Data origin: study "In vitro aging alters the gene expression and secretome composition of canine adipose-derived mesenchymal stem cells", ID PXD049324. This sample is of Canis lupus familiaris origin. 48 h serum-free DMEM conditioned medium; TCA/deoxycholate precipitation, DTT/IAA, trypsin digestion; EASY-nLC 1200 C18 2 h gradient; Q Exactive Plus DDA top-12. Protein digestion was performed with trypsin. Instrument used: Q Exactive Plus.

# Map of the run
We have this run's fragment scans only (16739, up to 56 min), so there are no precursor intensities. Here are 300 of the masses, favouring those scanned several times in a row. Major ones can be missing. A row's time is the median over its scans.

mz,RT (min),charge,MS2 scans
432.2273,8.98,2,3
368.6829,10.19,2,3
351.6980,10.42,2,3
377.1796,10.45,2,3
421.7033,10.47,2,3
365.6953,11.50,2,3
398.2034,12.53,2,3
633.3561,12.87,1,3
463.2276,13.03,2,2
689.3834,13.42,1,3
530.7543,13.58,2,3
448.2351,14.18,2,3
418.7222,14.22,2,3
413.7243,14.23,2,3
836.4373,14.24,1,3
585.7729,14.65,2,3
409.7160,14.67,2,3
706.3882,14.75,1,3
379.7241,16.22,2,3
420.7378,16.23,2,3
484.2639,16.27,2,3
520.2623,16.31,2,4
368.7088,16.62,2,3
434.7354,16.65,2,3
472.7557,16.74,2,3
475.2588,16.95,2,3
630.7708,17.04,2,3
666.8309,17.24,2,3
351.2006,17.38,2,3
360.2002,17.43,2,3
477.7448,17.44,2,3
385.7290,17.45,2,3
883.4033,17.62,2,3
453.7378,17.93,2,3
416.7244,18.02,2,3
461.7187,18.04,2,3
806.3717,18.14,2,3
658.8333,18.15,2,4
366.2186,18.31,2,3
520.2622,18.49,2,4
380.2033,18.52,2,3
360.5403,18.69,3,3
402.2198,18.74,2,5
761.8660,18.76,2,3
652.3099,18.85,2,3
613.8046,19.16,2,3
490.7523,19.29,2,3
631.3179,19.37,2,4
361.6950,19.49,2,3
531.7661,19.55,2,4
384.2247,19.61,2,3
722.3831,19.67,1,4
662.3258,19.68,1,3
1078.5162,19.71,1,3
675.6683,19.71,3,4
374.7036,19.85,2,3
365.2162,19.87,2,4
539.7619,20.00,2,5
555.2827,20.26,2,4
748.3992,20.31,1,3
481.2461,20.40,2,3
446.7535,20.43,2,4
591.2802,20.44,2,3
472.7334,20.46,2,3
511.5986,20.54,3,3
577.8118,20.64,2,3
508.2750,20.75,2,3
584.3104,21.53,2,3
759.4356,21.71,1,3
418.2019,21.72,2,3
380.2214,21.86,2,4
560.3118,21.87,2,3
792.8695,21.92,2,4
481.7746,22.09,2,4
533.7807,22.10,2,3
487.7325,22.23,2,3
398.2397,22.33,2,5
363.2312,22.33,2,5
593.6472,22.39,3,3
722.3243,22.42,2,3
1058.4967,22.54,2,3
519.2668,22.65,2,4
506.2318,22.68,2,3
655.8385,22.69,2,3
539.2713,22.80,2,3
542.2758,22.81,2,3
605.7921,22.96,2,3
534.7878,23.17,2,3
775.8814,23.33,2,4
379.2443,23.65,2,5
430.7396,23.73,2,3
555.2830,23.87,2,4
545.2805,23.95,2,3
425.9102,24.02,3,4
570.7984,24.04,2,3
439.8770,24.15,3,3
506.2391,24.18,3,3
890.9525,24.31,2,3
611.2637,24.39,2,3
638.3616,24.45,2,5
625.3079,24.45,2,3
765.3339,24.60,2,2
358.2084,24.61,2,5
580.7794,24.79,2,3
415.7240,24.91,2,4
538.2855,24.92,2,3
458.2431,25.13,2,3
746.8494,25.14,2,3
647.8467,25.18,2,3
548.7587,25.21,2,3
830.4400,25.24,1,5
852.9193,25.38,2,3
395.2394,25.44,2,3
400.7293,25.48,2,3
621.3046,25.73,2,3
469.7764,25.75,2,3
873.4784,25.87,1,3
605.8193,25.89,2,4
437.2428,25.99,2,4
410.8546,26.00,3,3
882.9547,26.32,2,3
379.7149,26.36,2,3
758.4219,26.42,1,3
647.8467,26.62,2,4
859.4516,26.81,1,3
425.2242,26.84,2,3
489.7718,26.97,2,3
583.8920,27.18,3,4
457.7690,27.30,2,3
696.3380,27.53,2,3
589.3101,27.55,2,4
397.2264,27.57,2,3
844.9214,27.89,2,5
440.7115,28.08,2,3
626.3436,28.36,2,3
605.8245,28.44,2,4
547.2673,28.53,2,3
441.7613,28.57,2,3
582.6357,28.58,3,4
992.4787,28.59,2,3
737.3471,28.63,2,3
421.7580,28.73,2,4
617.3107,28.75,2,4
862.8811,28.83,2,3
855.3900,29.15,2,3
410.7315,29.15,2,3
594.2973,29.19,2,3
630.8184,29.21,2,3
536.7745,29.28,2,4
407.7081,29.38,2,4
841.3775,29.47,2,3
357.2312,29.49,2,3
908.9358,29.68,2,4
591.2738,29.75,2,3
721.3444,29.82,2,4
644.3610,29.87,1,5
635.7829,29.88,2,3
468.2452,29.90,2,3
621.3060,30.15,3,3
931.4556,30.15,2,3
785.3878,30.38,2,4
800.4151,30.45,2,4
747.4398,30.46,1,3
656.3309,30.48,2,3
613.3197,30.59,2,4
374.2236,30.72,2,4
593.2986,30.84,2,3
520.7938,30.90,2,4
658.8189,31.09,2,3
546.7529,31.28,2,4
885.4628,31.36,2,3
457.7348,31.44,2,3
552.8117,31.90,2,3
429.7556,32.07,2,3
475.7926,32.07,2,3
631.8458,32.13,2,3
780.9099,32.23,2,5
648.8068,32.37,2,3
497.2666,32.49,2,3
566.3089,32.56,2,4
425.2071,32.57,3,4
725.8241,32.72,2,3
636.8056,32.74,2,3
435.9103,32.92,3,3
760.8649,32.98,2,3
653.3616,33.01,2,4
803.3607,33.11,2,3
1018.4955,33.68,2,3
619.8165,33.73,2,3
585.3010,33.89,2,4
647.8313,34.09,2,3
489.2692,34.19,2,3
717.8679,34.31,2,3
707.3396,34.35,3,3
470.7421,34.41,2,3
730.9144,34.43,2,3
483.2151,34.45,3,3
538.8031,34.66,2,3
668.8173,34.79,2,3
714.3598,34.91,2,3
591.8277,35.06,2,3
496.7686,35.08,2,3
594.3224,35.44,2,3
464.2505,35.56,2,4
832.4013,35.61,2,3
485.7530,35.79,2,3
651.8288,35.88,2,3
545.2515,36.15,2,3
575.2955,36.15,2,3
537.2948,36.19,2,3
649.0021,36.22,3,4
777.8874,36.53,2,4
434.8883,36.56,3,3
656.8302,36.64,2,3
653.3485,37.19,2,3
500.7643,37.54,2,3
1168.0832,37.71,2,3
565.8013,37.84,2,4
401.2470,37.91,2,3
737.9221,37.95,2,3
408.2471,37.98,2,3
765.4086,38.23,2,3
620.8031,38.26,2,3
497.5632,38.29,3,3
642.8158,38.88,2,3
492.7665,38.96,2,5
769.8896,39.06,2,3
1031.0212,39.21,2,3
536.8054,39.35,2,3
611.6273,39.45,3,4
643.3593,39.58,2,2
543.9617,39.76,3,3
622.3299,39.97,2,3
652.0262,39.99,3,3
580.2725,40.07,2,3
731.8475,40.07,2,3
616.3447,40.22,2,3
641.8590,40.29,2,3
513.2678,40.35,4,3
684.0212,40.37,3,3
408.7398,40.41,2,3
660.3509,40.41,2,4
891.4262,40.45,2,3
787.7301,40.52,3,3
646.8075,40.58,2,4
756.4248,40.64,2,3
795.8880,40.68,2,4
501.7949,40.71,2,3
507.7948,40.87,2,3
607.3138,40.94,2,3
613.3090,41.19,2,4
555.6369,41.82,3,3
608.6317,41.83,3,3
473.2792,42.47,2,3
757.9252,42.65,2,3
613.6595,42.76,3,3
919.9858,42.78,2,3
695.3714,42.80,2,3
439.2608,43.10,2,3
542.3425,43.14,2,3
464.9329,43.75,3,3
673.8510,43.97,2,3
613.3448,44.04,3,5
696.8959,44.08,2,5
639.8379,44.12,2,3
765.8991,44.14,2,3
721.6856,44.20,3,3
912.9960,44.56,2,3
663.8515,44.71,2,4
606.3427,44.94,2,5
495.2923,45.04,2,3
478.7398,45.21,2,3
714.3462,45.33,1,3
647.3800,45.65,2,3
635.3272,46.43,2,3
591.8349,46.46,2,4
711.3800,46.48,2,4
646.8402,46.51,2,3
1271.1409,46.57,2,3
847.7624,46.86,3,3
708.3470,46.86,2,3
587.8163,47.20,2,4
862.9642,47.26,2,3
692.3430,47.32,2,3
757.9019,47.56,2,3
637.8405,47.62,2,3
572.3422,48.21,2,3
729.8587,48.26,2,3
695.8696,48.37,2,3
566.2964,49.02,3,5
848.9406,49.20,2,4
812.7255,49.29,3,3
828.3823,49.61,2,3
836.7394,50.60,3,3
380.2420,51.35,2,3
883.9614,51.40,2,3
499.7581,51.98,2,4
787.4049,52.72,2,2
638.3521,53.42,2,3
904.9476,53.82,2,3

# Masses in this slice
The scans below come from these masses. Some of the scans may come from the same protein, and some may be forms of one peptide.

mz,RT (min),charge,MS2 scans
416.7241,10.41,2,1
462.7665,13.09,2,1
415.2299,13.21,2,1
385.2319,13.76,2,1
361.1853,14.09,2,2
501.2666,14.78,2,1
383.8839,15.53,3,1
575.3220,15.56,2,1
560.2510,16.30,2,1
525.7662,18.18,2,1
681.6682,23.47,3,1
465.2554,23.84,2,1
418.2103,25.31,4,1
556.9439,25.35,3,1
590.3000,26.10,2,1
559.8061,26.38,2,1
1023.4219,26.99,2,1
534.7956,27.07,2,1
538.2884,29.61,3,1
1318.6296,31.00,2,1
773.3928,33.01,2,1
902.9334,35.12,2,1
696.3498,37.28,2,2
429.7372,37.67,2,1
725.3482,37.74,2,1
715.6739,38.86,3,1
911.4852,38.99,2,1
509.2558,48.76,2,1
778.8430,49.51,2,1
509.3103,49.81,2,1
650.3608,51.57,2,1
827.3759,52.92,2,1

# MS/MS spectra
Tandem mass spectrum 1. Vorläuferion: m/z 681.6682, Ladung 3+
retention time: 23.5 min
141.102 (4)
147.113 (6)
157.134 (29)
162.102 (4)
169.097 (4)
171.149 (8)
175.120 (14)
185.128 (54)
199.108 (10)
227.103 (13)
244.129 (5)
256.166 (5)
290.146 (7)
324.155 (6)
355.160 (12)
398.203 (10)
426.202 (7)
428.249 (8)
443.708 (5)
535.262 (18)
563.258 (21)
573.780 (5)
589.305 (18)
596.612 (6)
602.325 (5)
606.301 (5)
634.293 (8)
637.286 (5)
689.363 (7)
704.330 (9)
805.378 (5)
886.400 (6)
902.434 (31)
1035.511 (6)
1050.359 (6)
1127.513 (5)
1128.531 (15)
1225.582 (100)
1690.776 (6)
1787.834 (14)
Assigned peaks:
internal AP-CO: 141.102
a2: 157.134
internal AP: 169.097
y1: 175.120
b2: 185.128
internal PT: 199.108
internal PE: 227.103
b3: 256.166
internal PPE: 324.155
internal PEQ: 355.160
internal APEQ: 426.202
internal PEQAH: 563.258
y6: 589.305
y17+++: 596.612
internal PPEPTD: 637.286
y7: 704.330
y8: 805.378
y9: 902.434
y11: 1128.531
y12: 1225.582
y16: 1690.776
y17: 1787.834
Peptide call: LAAPEQAHPPEPTDSANAAR 99%

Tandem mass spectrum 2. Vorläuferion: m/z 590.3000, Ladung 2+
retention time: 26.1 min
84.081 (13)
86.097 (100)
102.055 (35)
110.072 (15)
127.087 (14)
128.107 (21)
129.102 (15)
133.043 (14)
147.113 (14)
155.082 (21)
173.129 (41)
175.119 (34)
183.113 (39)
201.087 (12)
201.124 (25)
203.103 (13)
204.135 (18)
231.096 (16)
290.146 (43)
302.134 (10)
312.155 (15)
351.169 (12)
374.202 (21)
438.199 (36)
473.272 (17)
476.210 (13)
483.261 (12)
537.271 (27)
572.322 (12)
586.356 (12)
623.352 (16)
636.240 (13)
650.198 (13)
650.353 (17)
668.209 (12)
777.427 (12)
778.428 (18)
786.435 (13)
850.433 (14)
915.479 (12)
Assigned peaks:
K-NH3 immonium: 84.081
L/I immonium: 86.097
E immonium: 102.055
y1-H2O: 129.102
y1: 147.113
a2: 173.129
b2-H2O: 183.113
internal EA: 201.087
b2: 201.124
internal TE-CO: 203.103
y2: 204.135
internal TE: 231.096
internal TEA: 302.134
b3-H2O: 312.155
y3: 351.169
y4-CH4SO: 374.202
y4: 438.199
y5-CH4SO: 473.272
y5: 537.271
y6-CH4SO: 586.356
y6: 650.353
y8-CH4SO: 786.435
y8: 850.433
y9-CH4SO: 915.479
Peptide call: VTEAEIVSM[Oxidation]GK 99%

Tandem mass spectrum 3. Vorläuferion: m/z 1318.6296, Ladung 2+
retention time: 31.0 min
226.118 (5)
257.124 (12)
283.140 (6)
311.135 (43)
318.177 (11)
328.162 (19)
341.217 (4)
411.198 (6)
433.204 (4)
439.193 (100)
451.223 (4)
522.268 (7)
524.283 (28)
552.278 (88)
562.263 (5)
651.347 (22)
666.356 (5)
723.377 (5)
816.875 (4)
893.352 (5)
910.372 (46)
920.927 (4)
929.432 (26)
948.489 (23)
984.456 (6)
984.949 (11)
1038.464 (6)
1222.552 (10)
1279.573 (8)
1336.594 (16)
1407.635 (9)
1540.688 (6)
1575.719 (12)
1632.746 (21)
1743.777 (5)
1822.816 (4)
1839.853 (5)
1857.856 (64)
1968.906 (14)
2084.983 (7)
Assigned peaks:
internal QP: 226.118
internal QQ: 257.124
a3: 283.140
b3: 311.135
y3: 318.177
internal AQQ: 328.162
internal QIV: 341.217
a4: 411.198
y4: 433.204
b4: 439.193
internal PQGPAA: 522.268
a5: 524.283
b5: 552.278
b6: 651.347
y17++: 816.875
y8-NH3: 893.352
y8: 910.372
y19++: 929.432
y20-H2O++: 984.456
y20-NH3++: 984.949
y9: 1038.464
y11: 1222.552
y12: 1279.573
y13: 1336.594
y14: 1407.635
y16: 1575.719
y17: 1632.746
y18-NH3: 1743.777
y19-H2O: 1839.853
y19: 1857.856
y21: 2084.983
Peptide call: [Gln->pyro-Glu]-QAQQIVQPQGPAAGGPSKPGC[Carbamidomethyl]YDNGK 99%

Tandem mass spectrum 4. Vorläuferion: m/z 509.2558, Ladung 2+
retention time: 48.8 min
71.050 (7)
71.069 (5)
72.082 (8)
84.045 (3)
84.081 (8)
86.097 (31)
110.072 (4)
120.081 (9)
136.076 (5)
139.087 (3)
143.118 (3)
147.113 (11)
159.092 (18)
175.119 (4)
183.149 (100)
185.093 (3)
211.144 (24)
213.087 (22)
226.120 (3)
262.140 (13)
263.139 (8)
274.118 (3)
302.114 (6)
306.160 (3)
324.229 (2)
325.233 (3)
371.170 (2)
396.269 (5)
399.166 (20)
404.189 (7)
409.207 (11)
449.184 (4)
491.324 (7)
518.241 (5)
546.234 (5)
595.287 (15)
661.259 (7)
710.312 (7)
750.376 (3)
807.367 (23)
Assigned peaks:
K-NH3 immonium: 84.081
L/I immonium: 86.097
F immonium: 120.081
y1: 147.113
W immonium: 159.092
a2: 183.149
internal PD-CO: 185.093
b2: 211.144
internal PD: 213.087
y2: 262.140
internal DW-CO: 274.118
internal DW: 302.114
internal PDW: 399.166
y6++: 404.189
y3: 409.207
internal DWF: 449.184
internal PDWF: 546.234
y4: 595.287
internal PDWFD: 661.259
y5: 710.312
y6: 807.367
Peptide call: PLPDWFDK 99%

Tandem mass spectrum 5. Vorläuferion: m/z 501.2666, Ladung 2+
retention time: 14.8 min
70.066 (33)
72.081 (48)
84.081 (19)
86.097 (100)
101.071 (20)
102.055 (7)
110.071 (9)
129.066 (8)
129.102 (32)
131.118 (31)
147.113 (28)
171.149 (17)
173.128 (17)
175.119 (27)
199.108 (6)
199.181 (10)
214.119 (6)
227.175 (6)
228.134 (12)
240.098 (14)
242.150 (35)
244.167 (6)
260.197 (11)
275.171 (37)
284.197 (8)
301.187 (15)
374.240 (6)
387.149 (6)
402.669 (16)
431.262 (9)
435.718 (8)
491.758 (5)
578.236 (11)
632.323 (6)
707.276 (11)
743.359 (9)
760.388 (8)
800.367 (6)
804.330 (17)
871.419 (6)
Assigned peaks:
V immonium: 72.081
K-NH3 immonium: 84.081
L/I immonium: 86.097
Q immonium: 101.071
E immonium: 102.055
y1-H2O: 129.102
y1: 147.113
internal VQ: 228.134
b2: 242.150
y2: 275.171
y3: 374.240
internal QEE: 387.149
y7-H2O++: 435.718
y5: 632.323
y6-NH3: 743.359
y6: 760.388
y7-NH3: 871.419
Peptide call: LQQEEVQK 99%

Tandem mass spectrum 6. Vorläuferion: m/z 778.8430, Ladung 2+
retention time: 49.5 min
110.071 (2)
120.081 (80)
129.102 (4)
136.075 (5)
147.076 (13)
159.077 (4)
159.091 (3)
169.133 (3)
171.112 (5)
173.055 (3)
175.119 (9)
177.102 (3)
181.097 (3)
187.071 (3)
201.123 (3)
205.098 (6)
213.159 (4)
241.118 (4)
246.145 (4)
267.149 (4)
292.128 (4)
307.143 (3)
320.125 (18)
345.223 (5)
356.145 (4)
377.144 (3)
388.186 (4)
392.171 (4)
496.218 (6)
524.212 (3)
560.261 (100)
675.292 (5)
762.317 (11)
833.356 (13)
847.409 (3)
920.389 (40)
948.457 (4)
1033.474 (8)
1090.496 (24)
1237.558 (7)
Assigned peaks:
F immonium: 120.081
internal SA: 159.077
internal GL: 171.112
b2: 173.055
y1: 175.119
internal GF-CO: 177.102
internal LS: 201.123
internal GF: 205.098
a3: 292.128
b3: 320.125
y3: 392.171
a5: 496.218
b5: 524.212
y5: 560.261
y6: 675.292
y7: 762.317
y8: 833.356
y9: 920.389
y10: 1033.474
y11: 1090.496
y12: 1237.558
Peptide call: DGFFGLSASDPAGC[Carbamidomethyl]R 99%

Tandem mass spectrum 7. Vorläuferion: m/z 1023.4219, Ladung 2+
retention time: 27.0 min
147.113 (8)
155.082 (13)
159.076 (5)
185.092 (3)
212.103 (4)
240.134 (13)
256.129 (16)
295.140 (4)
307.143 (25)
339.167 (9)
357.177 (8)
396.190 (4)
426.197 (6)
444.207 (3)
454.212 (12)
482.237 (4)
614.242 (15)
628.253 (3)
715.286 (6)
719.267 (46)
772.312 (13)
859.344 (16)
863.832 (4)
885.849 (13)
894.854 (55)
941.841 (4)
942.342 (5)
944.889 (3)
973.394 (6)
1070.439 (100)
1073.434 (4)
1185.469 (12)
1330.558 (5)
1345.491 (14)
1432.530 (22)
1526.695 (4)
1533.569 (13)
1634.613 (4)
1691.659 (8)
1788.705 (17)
Assigned peaks:
y1: 147.113
internal PG: 155.082
b2: 159.076
internal PN: 212.103
b3-H2O: 240.134
internal PGT: 256.129
y2: 307.143
internal PGTT: 357.177
internal PGTTS: 444.207
y3: 454.212
y4: 614.242
y5: 715.286
y6: 772.312
y7: 859.344
y16-H2O++: 885.849
y16++: 894.854
y8: 973.394
y9: 1070.439
y10: 1185.469
y11: 1345.491
y12: 1432.530
y13: 1533.569
y14: 1634.613
y15: 1691.659
y16: 1788.705
Peptide call: GTVPGTTSC[Carbamidomethyl]DPNSGTC[Carbamidomethyl]FC[Carbamidomethyl]K 99%

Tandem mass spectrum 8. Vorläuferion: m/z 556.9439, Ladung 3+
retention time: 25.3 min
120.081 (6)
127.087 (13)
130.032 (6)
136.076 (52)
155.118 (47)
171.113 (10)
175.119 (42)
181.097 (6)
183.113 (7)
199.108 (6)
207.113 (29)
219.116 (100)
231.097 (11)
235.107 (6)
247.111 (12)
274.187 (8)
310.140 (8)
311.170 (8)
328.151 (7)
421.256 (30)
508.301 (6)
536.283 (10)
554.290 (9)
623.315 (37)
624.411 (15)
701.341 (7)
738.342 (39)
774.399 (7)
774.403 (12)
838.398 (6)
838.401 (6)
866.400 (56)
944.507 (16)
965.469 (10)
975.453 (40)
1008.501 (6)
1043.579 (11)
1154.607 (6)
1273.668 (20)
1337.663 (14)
Assigned peaks:
Y immonium: 136.076
y1: 175.119
a2: 207.113
b2: 235.107
internal PTE-H2O: 310.140
internal PTE: 328.151
y4-CH4SO: 508.301
y9++: 554.290
y5: 701.341
y6-CH4SO: 774.399
y6: 838.398
y8-CH4SO: 944.507
y8: 1008.501
y9-CH4SO: 1043.579
y11-CH4SO: 1273.668
y11: 1337.663
Peptide call: YAPTEVGLHEM[Oxidation]HIR 99%
Further peaks fit a co-eluting peptide: M[Oxidation]VQDSDFVR, charge 2, m/z 556.76; its peaks: b2 247.111, y2 274.187, y3 421.256, y4 536.283, y5 623.315, y6 738.342, y7 866.400, y8 965.469

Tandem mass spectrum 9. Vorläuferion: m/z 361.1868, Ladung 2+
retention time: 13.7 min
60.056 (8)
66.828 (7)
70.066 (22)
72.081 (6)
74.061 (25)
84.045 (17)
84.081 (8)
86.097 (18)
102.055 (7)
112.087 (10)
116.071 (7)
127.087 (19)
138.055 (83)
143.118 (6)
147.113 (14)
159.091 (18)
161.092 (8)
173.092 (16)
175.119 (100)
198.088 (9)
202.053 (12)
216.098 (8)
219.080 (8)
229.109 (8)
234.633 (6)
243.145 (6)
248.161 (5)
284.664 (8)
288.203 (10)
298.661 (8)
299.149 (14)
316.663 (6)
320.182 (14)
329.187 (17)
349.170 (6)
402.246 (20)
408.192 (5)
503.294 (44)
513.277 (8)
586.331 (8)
Assigned peaks: no ion series assigned
Peptide call: unidentified

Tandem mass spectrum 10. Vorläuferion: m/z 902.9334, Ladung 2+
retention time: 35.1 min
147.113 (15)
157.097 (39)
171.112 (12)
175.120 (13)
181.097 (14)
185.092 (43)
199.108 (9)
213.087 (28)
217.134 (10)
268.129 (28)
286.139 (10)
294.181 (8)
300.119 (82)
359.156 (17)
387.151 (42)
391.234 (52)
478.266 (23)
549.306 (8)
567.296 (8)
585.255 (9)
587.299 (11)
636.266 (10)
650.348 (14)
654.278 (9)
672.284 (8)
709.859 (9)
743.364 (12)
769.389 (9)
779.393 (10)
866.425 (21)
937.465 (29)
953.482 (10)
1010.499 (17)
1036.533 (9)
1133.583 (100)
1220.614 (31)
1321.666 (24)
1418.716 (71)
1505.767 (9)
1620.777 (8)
Assigned peaks:
y1: 147.113
a2: 157.097
internal VA: 171.112
internal PT-H2O: 181.097
b2: 185.092
internal PT: 199.108
internal PD: 213.087
internal SPT-H2O: 268.129
internal SPT: 286.139
y2: 294.181
b3: 300.119
a4: 359.156
b4: 387.151
y3: 391.234
y4: 478.266
y5: 549.306
y11++: 567.296
b6: 585.255
y6: 650.348
b7-H2O: 654.278
b7: 672.284
y14++: 709.859
y7: 779.393
y8: 866.425
y9: 937.465
y10: 1036.533
y11: 1133.583
y12: 1220.614
y13: 1321.666
y14: 1418.716
y16: 1620.777
Peptide call: SPDSPTSPVASETASPFK 99%

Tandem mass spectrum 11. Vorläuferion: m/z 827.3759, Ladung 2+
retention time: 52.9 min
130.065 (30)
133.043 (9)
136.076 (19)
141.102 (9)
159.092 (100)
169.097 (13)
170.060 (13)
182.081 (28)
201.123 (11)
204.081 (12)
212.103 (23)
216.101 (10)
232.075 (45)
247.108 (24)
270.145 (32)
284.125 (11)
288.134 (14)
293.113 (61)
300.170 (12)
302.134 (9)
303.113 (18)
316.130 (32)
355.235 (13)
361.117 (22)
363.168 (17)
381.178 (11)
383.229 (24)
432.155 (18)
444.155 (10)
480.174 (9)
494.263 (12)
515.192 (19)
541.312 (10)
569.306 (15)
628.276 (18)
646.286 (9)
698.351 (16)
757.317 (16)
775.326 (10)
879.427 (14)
Assigned peaks:
C(cam) immonium: 133.043
Y immonium: 136.076
internal PA-CO: 141.102
W immonium: 159.092
internal PA: 169.097
y1: 182.081
a2: 204.081
b2: 232.075
internal PAT: 270.145
internal AET-H2O: 284.125
internal WE-CO: 288.134
y2-H2O: 293.113
internal LW: 300.170
internal AET: 302.134
b3: 303.113
internal WE: 316.130
internal C[Carbamidomethyl]AE: 361.117
internal PATL: 383.229
b4: 432.155
b5-H2O: 515.192
internal PATLW: 569.306
b6-H2O: 628.276
b6: 646.286
internal PATLWE: 698.351
b7-H2O: 757.317
b7: 775.326
y7: 879.427
Peptide call: AC[Carbamidomethyl]AETIEPATLWEY 90%

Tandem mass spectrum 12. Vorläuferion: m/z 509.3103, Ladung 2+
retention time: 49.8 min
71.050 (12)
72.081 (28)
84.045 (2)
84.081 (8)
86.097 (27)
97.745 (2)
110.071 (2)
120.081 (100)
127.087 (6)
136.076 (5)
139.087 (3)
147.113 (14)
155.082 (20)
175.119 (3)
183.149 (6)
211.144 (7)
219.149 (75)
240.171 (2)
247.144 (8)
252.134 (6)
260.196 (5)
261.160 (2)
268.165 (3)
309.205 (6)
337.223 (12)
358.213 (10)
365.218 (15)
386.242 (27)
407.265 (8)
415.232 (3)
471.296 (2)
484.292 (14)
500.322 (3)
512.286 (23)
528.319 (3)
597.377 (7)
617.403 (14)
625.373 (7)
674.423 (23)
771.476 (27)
Assigned peaks:
V immonium: 72.081
K-NH3 immonium: 84.081
L/I immonium: 86.097
F immonium: 120.081
internal PG-CO: 127.087
y1: 147.113
internal PG: 155.082
internal PL-CO: 183.149
internal PL: 211.144
a2: 219.149
b2: 247.144
internal PGP: 252.134
y2: 260.196
internal LF: 261.160
internal GPL: 268.165
y5++: 309.205
internal PLF: 358.213
internal PGPL: 365.218
y7++: 386.242
y3: 407.265
internal GPLF: 415.232
internal PLFL: 471.296
internal PGPLF: 512.286
y5: 617.403
internal PGPLFL: 625.373
y6: 674.423
y7: 771.476
Peptide call: FVPGPLFLK 99%

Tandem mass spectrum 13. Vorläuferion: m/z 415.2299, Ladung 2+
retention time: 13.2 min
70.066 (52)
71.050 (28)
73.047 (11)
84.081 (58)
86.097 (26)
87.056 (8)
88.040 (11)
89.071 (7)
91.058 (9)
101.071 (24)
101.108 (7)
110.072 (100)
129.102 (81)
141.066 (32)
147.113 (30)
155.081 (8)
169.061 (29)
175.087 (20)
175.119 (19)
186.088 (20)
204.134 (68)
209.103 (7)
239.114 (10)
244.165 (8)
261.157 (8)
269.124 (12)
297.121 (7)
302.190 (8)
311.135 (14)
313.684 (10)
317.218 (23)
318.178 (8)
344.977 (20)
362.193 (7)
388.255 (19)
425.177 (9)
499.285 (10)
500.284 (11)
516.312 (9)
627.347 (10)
Assigned peaks:
K-NH3 immonium: 84.081
L/I immonium: 86.097
N immonium: 87.056
Q immonium: 101.071
K immonium: 101.108
y1-H2O: 129.102
y1: 147.113
b2-NH3: 169.061
b2: 186.088
y2: 204.134
b3-NH3: 297.121
y3: 317.218
y4: 388.255
b4-NH3: 425.177
y5-NH3: 499.285
y5: 516.312
y6-NH3: 627.347
Peptide call: ANQQALGK 99%

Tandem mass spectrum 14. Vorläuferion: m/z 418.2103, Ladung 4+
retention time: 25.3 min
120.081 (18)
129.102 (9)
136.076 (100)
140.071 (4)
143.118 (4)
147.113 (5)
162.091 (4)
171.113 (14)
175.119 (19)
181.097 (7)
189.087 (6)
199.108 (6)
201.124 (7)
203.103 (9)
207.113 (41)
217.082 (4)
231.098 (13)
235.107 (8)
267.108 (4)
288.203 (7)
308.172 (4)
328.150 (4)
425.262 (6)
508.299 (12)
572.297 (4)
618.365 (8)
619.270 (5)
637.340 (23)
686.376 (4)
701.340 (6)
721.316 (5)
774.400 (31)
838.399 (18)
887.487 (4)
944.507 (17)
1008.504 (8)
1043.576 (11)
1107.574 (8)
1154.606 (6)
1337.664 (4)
Assigned peaks:
Y immonium: 136.076
internal GL-CO: 143.118
internal GL: 171.113
y1: 175.119
internal PT-H2O: 181.097
internal PT: 199.108
internal TE-CO: 203.103
a2: 207.113
internal TE: 231.098
b2: 235.107
internal HE: 267.108
y2: 288.203
internal GLH: 308.172
internal PTE: 328.150
y3: 425.262
y4-CH4SO: 508.299
y4: 572.297
y5-CH4SO: 637.340
y5: 701.340
y6-CH4SO: 774.400
y6: 838.399
y7-CH4SO: 887.487
y8-CH4SO: 944.507
y8: 1008.504
y9-CH4SO: 1043.576
y9: 1107.574
y11: 1337.664
Peptide call: YAPTEVGLHEM[Oxidation]HIR via the M+1 peak 99%

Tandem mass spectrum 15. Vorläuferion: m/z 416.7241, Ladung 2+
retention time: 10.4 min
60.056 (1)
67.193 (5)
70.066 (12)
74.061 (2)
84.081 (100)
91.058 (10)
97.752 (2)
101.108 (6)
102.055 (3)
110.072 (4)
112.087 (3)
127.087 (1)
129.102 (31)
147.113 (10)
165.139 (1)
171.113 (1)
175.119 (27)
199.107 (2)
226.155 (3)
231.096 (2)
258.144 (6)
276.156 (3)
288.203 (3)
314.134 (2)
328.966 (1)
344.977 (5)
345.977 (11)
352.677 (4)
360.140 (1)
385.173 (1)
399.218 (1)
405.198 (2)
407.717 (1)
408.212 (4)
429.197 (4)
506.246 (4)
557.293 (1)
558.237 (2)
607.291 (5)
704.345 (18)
Assigned peaks:
P immonium: 70.066
T immonium: 74.061
K-NH3 immonium: 84.081
a1: 101.108
E immonium: 102.055
y1-H2O: 129.102
y1: 147.113
b2: 226.155
y2-H2O: 258.144
y2: 276.156
y6++: 352.677
internal TEE: 360.140
y3: 405.198
p-H2O++: 407.717
p-NH3++: 408.212
internal PTTE: 429.197
y4: 506.246
b5: 557.293
internal PTTEE: 558.237
y5: 607.291
y6: 704.345
Peptide call: KPTTEEK 99%

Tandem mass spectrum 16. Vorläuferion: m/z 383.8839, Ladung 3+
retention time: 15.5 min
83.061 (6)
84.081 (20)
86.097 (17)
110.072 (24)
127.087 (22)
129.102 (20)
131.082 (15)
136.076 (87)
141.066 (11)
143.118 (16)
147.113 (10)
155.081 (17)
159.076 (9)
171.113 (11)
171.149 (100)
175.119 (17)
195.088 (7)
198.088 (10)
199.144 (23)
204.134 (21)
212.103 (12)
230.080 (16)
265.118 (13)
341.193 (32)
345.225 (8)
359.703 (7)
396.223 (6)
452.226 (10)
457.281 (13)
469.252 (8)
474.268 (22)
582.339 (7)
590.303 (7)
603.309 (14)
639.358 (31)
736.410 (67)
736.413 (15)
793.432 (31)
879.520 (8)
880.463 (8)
Assigned peaks:
K-NH3 immonium: 84.081
L/I immonium: 86.097
H immonium: 110.072
internal GP-CO: 127.087
y1-H2O: 129.102
internal AS-CO: 131.082
internal AS-H2O: 141.066
internal VA-CO: 143.118
y1: 147.113
internal GP: 155.081
internal AS: 159.076
internal VA: 171.113
a2: 171.149
internal HG: 195.088
b2: 199.144
y2: 204.134
internal GPG: 212.103
y3: 341.193
b5-H2O: 396.223
y4-NH3: 452.226
y4: 469.252
y5: 582.339
internal PGLQHG: 590.303
y6: 639.358
y7: 736.410
y8: 793.432
y9: 880.463
Peptide call: VVASGPGLQHGK 99%

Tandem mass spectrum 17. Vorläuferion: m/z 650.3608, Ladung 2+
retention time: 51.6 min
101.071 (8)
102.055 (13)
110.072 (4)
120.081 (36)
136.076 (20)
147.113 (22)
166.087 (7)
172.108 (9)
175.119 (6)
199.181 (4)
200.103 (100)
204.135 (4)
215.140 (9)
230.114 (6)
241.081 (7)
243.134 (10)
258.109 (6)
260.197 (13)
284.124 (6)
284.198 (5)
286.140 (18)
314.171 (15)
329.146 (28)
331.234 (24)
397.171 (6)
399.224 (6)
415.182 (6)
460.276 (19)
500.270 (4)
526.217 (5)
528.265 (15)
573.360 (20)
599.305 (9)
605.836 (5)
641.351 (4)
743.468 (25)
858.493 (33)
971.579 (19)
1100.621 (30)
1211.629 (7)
Assigned peaks:
Q immonium: 101.071
E immonium: 102.055
y1: 147.113
a2: 172.108
b2: 200.103
internal EL-CO: 215.140
internal QE-CO: 230.114
internal EL: 243.134
internal QE: 258.109
y2: 260.197
internal GLL: 284.198
internal LDG: 286.140
internal LEA: 314.171
b3: 329.146
y3: 331.234
internal LDGL: 399.224
internal ELDG: 415.182
y4: 460.276
y5: 573.360
y11-H2O++: 605.836
p-H2O++: 641.351
y7: 743.468
y8: 858.493
y9: 971.579
y10: 1100.621
Peptide call: AQELDGLLEALK 99%

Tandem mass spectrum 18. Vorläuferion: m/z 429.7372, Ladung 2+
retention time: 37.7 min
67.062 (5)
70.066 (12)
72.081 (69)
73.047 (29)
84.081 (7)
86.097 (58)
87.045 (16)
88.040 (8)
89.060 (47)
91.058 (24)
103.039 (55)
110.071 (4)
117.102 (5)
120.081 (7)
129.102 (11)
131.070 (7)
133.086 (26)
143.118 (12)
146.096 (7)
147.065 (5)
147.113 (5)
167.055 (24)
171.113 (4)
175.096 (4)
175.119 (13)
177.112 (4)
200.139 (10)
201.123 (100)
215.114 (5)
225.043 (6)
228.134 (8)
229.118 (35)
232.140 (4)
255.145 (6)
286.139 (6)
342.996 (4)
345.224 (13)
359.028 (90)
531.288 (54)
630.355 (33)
Assigned peaks:
V immonium: 72.081
L/I immonium: 86.097
a1: 88.040
internal LG-CO: 143.118
internal LG: 171.113
y1: 175.119
a2: 201.123
y2-NH3: 215.114
b2: 229.118
y2: 232.140
internal VGE: 286.139
y3: 345.224
y5: 531.288
y6: 630.355
Peptide call: DLVGELGR 98%

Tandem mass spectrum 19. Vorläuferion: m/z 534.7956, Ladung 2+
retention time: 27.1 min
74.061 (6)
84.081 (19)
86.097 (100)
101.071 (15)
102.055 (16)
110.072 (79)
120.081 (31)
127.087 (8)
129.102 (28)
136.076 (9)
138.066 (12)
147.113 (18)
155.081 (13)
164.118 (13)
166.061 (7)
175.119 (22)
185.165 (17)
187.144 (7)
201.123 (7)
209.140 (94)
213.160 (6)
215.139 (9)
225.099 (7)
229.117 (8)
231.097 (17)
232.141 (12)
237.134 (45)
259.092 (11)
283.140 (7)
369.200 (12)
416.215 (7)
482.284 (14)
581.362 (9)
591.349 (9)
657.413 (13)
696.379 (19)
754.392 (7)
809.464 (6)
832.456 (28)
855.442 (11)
Assigned peaks:
T immonium: 74.061
K-NH3 immonium: 84.081
H immonium: 110.072
F immonium: 120.081
y1-H2O: 129.102
y1: 147.113
a2: 209.140
b2: 237.134
y5: 591.349
y8: 832.456
Peptide call: HVPGSPFTVK 90%

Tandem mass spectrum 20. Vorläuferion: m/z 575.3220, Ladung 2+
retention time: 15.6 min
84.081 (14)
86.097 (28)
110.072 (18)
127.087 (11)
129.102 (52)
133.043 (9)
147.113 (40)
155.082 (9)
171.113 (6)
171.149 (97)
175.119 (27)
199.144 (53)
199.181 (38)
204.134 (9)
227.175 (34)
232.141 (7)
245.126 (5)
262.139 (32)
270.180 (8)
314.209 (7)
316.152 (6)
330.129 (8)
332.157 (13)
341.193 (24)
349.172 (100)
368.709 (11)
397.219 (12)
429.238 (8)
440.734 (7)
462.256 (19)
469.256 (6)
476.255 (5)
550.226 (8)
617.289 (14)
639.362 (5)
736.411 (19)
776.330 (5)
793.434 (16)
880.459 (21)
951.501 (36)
The same neutral mass as scan 16, at another charge and at about the same time. The peaks in common include scan 16's y1, y2, y3, y4, y6, y7, y8 and y9.
Assigned peaks:
K-NH3 immonium: 84.081
L/I immonium: 86.097
H immonium: 110.072
internal GP-CO: 127.087
y1-H2O: 129.102
y1: 147.113
internal GP: 155.082
internal VA: 171.113
a2: 171.149
b2: 199.144
y2: 204.134
b3: 270.180
y3: 341.193
y7++: 368.709
y8++: 397.219
y9++: 440.734
y4: 469.256
y10++: 476.255
y6: 639.362
y7: 736.411
y8: 793.434
y9: 880.459
y10: 951.501
Peptide call: VVASGPGLQHGK 99%

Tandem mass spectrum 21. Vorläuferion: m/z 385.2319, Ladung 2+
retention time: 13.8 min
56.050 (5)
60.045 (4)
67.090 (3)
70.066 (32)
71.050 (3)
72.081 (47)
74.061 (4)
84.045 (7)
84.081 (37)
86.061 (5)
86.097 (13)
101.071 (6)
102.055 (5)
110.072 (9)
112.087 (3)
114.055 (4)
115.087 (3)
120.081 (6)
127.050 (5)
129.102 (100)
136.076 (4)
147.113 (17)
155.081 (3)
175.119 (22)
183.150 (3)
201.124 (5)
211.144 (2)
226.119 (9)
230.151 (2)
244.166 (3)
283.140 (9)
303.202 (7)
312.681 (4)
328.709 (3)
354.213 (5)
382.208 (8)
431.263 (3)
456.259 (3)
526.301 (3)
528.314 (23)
Assigned peaks:
P immonium: 70.066
V immonium: 72.081
Q-NH3 immonium: 84.045
K-NH3 immonium: 84.081
a1: 86.061
Q immonium: 101.071
b1: 114.055
y1-H2O: 129.102
y1: 147.113
internal PQG: 283.140
y3: 303.202
y6++: 328.709
internal KPQ: 354.213
internal PQGV: 382.208
y4: 431.263
y5: 528.314
Peptide call: [Acetyl]-AKPQGVK 99%

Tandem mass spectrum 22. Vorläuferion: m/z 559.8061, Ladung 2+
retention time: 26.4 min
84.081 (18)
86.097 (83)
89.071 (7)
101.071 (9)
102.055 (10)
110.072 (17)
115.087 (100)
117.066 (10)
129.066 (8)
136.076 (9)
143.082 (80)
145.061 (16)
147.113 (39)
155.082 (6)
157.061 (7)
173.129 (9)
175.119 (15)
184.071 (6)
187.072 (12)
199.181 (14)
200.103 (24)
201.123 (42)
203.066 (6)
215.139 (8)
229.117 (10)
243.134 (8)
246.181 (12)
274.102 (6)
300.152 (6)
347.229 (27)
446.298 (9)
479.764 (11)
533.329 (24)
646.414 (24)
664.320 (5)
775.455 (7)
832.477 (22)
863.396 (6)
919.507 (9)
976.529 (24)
Assigned peaks:
K-NH3 immonium: 84.081
L/I immonium: 86.097
internal AG-CO: 101.071
E immonium: 102.055
a2: 115.087
internal GS-CO: 117.066
internal AG: 129.066
b2: 143.082
internal GS: 145.061
y1: 147.113
internal LS-CO: 173.129
internal GE: 187.072
b3: 200.103
internal LS: 201.123
internal EL-CO: 215.139
internal EL: 243.134
y2: 246.181
internal SGE: 274.102
y3: 347.229
y4: 446.298
y10-H2O++: 479.764
y5: 533.329
y6: 646.414
y7: 775.455
y8: 832.477
y9: 919.507
y10: 976.529
Peptide call: AAGSGELSVTVK 99%

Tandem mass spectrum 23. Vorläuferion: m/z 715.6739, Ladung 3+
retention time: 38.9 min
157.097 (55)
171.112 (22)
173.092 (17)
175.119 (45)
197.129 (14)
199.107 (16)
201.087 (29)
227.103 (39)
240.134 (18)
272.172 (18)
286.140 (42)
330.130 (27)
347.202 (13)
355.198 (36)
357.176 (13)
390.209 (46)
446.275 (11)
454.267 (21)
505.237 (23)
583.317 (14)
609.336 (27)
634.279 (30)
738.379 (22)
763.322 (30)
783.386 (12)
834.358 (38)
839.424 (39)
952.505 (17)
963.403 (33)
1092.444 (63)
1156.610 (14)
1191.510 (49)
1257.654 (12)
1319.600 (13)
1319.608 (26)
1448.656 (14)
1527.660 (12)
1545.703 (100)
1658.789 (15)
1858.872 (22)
Assigned peaks:
b2: 157.097
internal EA-CO: 173.092
y1: 175.119
internal PE-CO: 199.107
internal EA: 201.087
internal PE: 227.103
b3: 286.140
internal EAE: 330.130
internal PEK: 355.198
b4: 357.176
y3: 390.209
internal PEKV: 454.267
y4: 505.237
y5: 634.279
y6: 763.322
y7: 834.358
y8: 963.403
y9: 1092.444
y10: 1191.510
y11: 1319.608
y12: 1448.656
y13: 1545.703
y14: 1658.789
y16: 1858.872
Peptide call: GVEAEIPEKVEEAEEDSQR via the M+1 peak 99%

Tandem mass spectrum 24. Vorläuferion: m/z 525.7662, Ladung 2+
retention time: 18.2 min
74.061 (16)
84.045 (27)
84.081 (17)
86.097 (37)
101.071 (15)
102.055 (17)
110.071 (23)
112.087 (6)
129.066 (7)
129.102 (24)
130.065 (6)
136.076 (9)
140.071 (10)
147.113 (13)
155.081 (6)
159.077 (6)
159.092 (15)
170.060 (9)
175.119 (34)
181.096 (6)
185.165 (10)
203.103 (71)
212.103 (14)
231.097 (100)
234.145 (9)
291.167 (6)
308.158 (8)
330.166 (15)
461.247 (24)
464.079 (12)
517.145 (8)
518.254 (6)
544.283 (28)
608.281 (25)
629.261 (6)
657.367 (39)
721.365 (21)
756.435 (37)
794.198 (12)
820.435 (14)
Assigned peaks:
a1: 74.061
E-H2O immonium: 84.045
L/I immonium: 86.097
Q immonium: 101.071
E immonium: 102.055
R-NH3 immonium: 112.087
internal SA: 159.077
y1: 175.119
a2: 203.103
b2: 231.097
b3: 330.166
y4: 461.247
y5-CH4SO: 544.283
y5: 608.281
y6-CH4SO: 657.367
y6: 721.365
y7-CH4SO: 756.435
y7: 820.435
Peptide call: TEVLM[Oxidation]SAQR 99%

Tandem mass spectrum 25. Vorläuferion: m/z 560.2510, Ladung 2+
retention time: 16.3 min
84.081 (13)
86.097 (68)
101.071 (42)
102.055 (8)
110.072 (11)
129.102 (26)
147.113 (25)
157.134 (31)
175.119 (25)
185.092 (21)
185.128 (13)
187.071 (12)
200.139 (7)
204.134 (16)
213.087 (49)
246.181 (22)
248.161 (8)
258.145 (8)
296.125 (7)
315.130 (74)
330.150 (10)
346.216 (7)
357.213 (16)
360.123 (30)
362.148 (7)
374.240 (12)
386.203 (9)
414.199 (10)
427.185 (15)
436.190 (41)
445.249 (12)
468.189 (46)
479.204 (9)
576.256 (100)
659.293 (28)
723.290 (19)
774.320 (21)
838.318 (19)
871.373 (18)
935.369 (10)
Assigned peaks:
L/I immonium: 86.097
a2: 157.134
y1: 175.119
b2: 185.128
y6-CH4SO++: 330.150
internal PDM[Oxidation]: 360.123
y6++: 362.148
y8-CH4SO++: 436.190
y8++: 468.189
y4: 479.204
y5: 576.256
y6-CH4SO: 659.293
y6: 723.290
y7-CH4SO: 774.320
y7: 838.318
y8-CH4SO: 871.373
y8: 935.369
Peptide call: LAPDM[Oxidation]PGC[Carbamidomethyl]SR 99%

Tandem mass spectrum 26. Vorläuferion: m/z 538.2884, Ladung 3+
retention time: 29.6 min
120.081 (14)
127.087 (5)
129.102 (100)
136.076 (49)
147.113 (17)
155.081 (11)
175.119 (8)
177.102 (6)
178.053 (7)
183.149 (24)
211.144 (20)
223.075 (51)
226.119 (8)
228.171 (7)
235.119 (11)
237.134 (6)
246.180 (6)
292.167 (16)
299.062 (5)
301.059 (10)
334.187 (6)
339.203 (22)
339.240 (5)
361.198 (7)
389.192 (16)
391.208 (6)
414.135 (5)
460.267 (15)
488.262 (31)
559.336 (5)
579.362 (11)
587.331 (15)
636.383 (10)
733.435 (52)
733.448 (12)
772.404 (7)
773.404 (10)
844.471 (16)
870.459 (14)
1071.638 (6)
Assigned peaks:
y1-H2O: 129.102
Y immonium: 136.076
y1: 147.113
a2: 223.075
y2-H2O: 228.171
y2: 246.180
internal PHV: 334.187
internal PLQ: 339.203
internal KPL: 339.240
internal PGPH: 389.192
internal GPHV: 391.208
b3: 414.135
internal PGPHV: 488.262
y5: 579.362
internal PGPHVV: 587.331
y6: 636.383
y7: 733.435
y8-NH3: 844.471
y10: 1071.638
Peptide call: C[Trioxidation]VYKPLQPGPHVVK 85%

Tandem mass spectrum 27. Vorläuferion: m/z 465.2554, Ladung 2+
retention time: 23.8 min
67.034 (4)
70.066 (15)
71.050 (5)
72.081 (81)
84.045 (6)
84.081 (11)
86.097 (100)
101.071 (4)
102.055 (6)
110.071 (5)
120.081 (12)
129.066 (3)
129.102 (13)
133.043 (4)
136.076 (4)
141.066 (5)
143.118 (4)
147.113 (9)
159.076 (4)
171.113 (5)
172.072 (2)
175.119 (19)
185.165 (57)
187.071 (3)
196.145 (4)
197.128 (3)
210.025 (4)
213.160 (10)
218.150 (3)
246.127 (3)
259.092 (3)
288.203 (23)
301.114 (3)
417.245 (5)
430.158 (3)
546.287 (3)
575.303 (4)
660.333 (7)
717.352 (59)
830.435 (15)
Assigned peaks:
V immonium: 72.081
E-H2O immonium: 84.045
L/I immonium: 86.097
E immonium: 102.055
internal LG-CO: 143.118
internal LG: 171.113
internal GN: 172.072
y1: 175.119
a2: 185.165
b2: 213.160
internal EE: 259.092
y2: 288.203
internal GNE: 301.114
y3: 417.245
internal GNEE: 430.158
y4: 546.287
y5: 660.333
y6: 717.352
y7: 830.435
Peptide call: VLGNEEIR 99%

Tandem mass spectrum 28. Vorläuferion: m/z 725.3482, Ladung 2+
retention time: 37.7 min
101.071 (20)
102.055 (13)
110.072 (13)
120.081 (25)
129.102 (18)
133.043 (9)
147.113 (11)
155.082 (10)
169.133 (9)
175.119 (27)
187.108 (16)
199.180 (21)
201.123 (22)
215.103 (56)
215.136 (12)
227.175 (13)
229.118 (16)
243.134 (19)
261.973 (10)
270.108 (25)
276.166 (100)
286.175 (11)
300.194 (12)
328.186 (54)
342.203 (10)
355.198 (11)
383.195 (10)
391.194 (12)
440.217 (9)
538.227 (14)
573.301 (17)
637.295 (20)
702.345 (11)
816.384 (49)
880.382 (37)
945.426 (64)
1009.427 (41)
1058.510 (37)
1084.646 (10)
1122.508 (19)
Assigned peaks:
E immonium: 102.055
y1: 175.119
a2: 187.108
internal IL-CO: 199.180
internal DI-CO: 201.123
b2: 215.103
internal IL: 227.175
internal DI: 229.118
internal LE: 243.134
y2: 276.166
a3: 300.194
b3: 328.186
internal DIL: 342.203
y3: 391.194
y4: 538.227
y5-CH4SO: 573.301
y5: 637.295
y6-CH4SO: 702.345
y7-CH4SO: 816.384
y7: 880.382
y8-CH4SO: 945.426
y8: 1009.427
y9-CH4SO: 1058.510
y9: 1122.508
Peptide call: VDILENEVM[Oxidation]DTR 99%

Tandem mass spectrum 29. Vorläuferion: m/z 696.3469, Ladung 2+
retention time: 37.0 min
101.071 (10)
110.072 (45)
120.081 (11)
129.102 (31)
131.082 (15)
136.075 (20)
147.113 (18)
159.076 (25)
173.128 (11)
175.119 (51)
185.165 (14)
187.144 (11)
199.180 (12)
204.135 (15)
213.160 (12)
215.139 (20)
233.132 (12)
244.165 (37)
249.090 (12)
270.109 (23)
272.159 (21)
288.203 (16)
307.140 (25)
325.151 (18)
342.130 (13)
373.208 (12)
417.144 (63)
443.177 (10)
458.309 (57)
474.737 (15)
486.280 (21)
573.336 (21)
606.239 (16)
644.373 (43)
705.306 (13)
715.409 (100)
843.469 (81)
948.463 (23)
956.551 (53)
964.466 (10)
Assigned peaks:
Q immonium: 101.071
a2: 159.076
y1: 175.119
internal VL-CO: 185.165
internal VL: 213.160
internal TM[Oxidation]: 249.090
b3-H2O: 270.109
y2: 288.203
b4-H2O: 417.144
y4: 458.309
y5: 573.336
y6: 644.373
y7: 715.409
y8: 843.469
y9: 956.551
Peptide call: EGTM[Oxidation]LQAADAVLR via the M+1 peak 90%

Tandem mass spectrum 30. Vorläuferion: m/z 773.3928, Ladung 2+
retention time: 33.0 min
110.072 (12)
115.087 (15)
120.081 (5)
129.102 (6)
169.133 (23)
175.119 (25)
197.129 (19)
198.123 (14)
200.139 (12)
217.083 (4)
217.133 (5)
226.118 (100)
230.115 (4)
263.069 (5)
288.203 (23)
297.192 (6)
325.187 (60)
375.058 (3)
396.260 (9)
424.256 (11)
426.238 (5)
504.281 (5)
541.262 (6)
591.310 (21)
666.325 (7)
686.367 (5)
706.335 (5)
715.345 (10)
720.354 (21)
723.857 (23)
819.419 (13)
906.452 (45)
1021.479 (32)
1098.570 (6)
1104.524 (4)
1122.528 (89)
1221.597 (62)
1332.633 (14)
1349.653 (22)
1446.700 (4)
Assigned peaks:
a2: 169.133
y1: 175.119
b2: 197.129
internal PQ-CO: 198.123
internal TD: 217.083
internal PQ: 226.118
y2: 288.203
a3: 297.192
b3: 325.187
a4: 396.260
b4: 424.256
y4: 504.281
internal PQVTD: 541.262
y5: 591.310
y12-H2O++: 666.325
y13-NH3++: 715.345
y6: 720.354
y13++: 723.857
y7: 819.419
y8: 906.452
y9: 1021.479
y10-H2O: 1104.524
y10: 1122.528
y11: 1221.597
y12-NH3: 1332.633
y12: 1349.653
y13: 1446.700
Peptide call: VPQVTDSVESSELR 99%

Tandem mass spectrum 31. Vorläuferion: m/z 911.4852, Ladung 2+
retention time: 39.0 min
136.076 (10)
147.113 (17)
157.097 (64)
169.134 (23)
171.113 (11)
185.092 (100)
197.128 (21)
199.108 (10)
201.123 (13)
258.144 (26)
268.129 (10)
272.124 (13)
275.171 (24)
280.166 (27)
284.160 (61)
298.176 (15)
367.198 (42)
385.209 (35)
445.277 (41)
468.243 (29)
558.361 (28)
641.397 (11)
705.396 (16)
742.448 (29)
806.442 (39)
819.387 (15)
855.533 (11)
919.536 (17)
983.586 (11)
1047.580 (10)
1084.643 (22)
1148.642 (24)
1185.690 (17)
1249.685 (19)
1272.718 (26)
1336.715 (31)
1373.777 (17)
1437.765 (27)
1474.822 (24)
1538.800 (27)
Assigned peaks:
y1: 147.113
a2: 157.097
internal PV-CO: 169.134
internal LG: 171.113
b2: 185.092
internal PV: 197.128
internal VT: 201.123
y2-NH3: 258.144
y2: 275.171
internal PVT-H2O: 280.166
b3: 284.160
internal PVT: 298.176
b4-H2O: 367.198
b4: 385.209
y4: 445.277
b5-H2O: 468.243
y5: 558.361
y6-CH4SO: 641.397
y6: 705.396
y7-CH4SO: 742.448
y7: 806.442
y8-CH4SO: 855.533
y8: 919.536
y9-CH4SO: 983.586
y9: 1047.580
y10-CH4SO: 1084.643
y10: 1148.642
y11-CH4SO: 1185.690
y11: 1249.685
y12-CH4SO: 1272.718
y12: 1336.715
y13: 1437.765
y14: 1538.800
Peptide call: SPVTTSTTQITM[Oxidation]LGIQK 99%

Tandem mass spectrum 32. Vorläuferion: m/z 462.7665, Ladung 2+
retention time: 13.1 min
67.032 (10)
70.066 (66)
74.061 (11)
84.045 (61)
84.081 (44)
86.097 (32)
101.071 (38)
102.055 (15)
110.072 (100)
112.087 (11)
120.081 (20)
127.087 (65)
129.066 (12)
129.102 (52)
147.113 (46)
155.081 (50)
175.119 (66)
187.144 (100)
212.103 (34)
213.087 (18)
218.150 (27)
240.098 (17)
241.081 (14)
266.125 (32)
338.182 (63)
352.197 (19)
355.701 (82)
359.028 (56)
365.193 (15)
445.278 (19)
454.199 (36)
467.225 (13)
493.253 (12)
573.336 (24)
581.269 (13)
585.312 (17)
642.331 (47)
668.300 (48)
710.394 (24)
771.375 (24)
Assigned peaks:
a1: 74.061
Q-NH3 immonium: 84.045
K-NH3 immonium: 84.081
L/I immonium: 86.097
Q immonium: 101.071
H immonium: 110.072
y1-H2O: 129.102
y1: 147.113
a2: 187.144
y2: 218.150
b3: 352.197
y6++: 355.701
internal HQV: 365.193
y4: 445.278
internal HQVQ: 493.253
y5: 573.336
y6: 710.394
Peptide call: TLHQVQAK 99%

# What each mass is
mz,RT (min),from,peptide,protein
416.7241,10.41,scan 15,KPTTEEK,RPL4
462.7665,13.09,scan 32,TLHQVQAK,LAMB2
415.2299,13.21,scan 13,ANQQALGK,LAMB2
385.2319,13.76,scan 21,[Acetyl]-AKPQGVK,Annexin (A0A8C0RBV1)
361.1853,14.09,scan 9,unassigned,-
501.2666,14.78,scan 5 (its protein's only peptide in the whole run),LQQEEVQK,KTN1 (rests on one peptide)
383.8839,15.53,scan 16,VVASGPGLQHGK,FLNB
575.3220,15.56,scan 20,VVASGPGLQHGK,FLNB
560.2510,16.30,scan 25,LAPDM[Oxidation]PGC[Carbamidomethyl]SR,LAMB2
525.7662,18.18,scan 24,TEVLM[Oxidation]SAQR,LAMB2
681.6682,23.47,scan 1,LAAPEQAHPPEPTDSANAAR,A kinase-anchoring proteins AKAP-5 and AKAP-12 calmodulin (CaM)-binding domain-containing protein (A0A8C0MW20)
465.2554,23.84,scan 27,VLGNEEIR,PTX3
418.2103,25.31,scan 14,YAPTEVGLHEM[Oxidation]HIR via the M+1 peak,FLNB
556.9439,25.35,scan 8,YAPTEVGLHEM[Oxidation]HIR,FLNB
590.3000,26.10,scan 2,VTEAEIVSM[Oxidation]GK,FLNB
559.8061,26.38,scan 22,AAGSGELSVTVK,FLNB
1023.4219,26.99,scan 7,GTVPGTTSC[Carbamidomethyl]DPNSGTC[Carbamidomethyl]FC[Carbamidomethyl]K,LAMB2
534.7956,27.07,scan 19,HVPGSPFTVK,FLNB
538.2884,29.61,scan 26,C[Trioxidation]VYKPLQPGPHVVK,FLNB
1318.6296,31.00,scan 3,[Gln->pyro-Glu]-QAQQIVQPQGPAAGGPSKPGC[Carbamidomethyl]YDNGK,FN1
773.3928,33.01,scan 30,VPQVTDSVESSELR,A kinase-anchoring proteins AKAP-5 and AKAP-12 calmodulin (CaM)-binding domain-containing protein (A0A8C0MW20)
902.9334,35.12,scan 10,SPDSPTSPVASETASPFK,A kinase-anchoring proteins AKAP-5 and AKAP-12 calmodulin (CaM)-binding domain-containing protein (A0A8C0MW20)
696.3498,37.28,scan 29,EGTM[Oxidation]LQAADAVLR via the M+1 peak,PTX3
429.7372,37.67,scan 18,DLVGELGR,FUCA1
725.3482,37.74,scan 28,VDILENEVM[Oxidation]DTR,Glutathione S-transferase (A0A8P0SFQ7)
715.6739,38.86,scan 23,GVEAEIPEKVEEAEEDSQR via the M+1 peak,A kinase-anchoring proteins AKAP-5 and AKAP-12 calmodulin (CaM)-binding domain-containing protein (A0A8C0MW20)
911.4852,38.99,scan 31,SPVTTSTTQITM[Oxidation]LGIQK,FUCA1
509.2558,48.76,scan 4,PLPDWFDK,FUCA1
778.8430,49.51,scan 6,DGFFGLSASDPAGC[Carbamidomethyl]R,LAMB2
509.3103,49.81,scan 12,FVPGPLFLK,Glutathione S-transferase (A0A8P0SFQ7)
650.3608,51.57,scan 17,AQELDGLLEALK,LAMB2
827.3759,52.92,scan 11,AC[Carbamidomethyl]AETIEPATLWEY,Fascin (A0A8C0NCM2)

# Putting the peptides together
- Scans 1, 10, 23 and 30: 4 peptides of A kinase-anchoring proteins AKAP-5 and AKAP-12 calmodulin (CaM)-binding domain-containing protein (A0A8C0MW20). These scans cover residues 268-285, 338-357, 1040-1058 and 1098-1111 of its 1760 residues.
- Scans 2, 8, 14, 16, 19, 20, 22 and 26: 6 peptides of Filamin B (FLNB, A0A8C0PEU4). These scans cover residues 416-429, 481-492, 1136-1147, 1819-1832, 2110-2119 and 2171-2181 of its 2633 residues.
- Scans 4, 18 and 31: 3 peptides of Tissue alpha-L-fucosidase (FUCA1, P48300). These scans cover residues 48-55, 163-170 and 412-428 of its 465 residues.
- Scans 6, 7, 13, 17, 24, 25 and 32: 7 peptides of Laminin subunit beta 2 (LAMB2, A0A8I3Q3S5). These scans cover residues 87-96, 574-588, 596-614, 1488-1496, 1505-1512, 1758-1765 and 1780-1791 of its 1918 residues.
- Scans 12 and 28: 2 peptides of Glutathione S-transferase (LOC479912, A0A8P0SFQ7). These scans cover residues 173-184 and 279-287 of its 294 residues.
- Scans 27 and 29: 2 peptides of Pentraxin-related protein PTX3 (PTX3, A0A8I3PGJ4). These scans cover residues 435-447 and 670-677 of its 709 residues.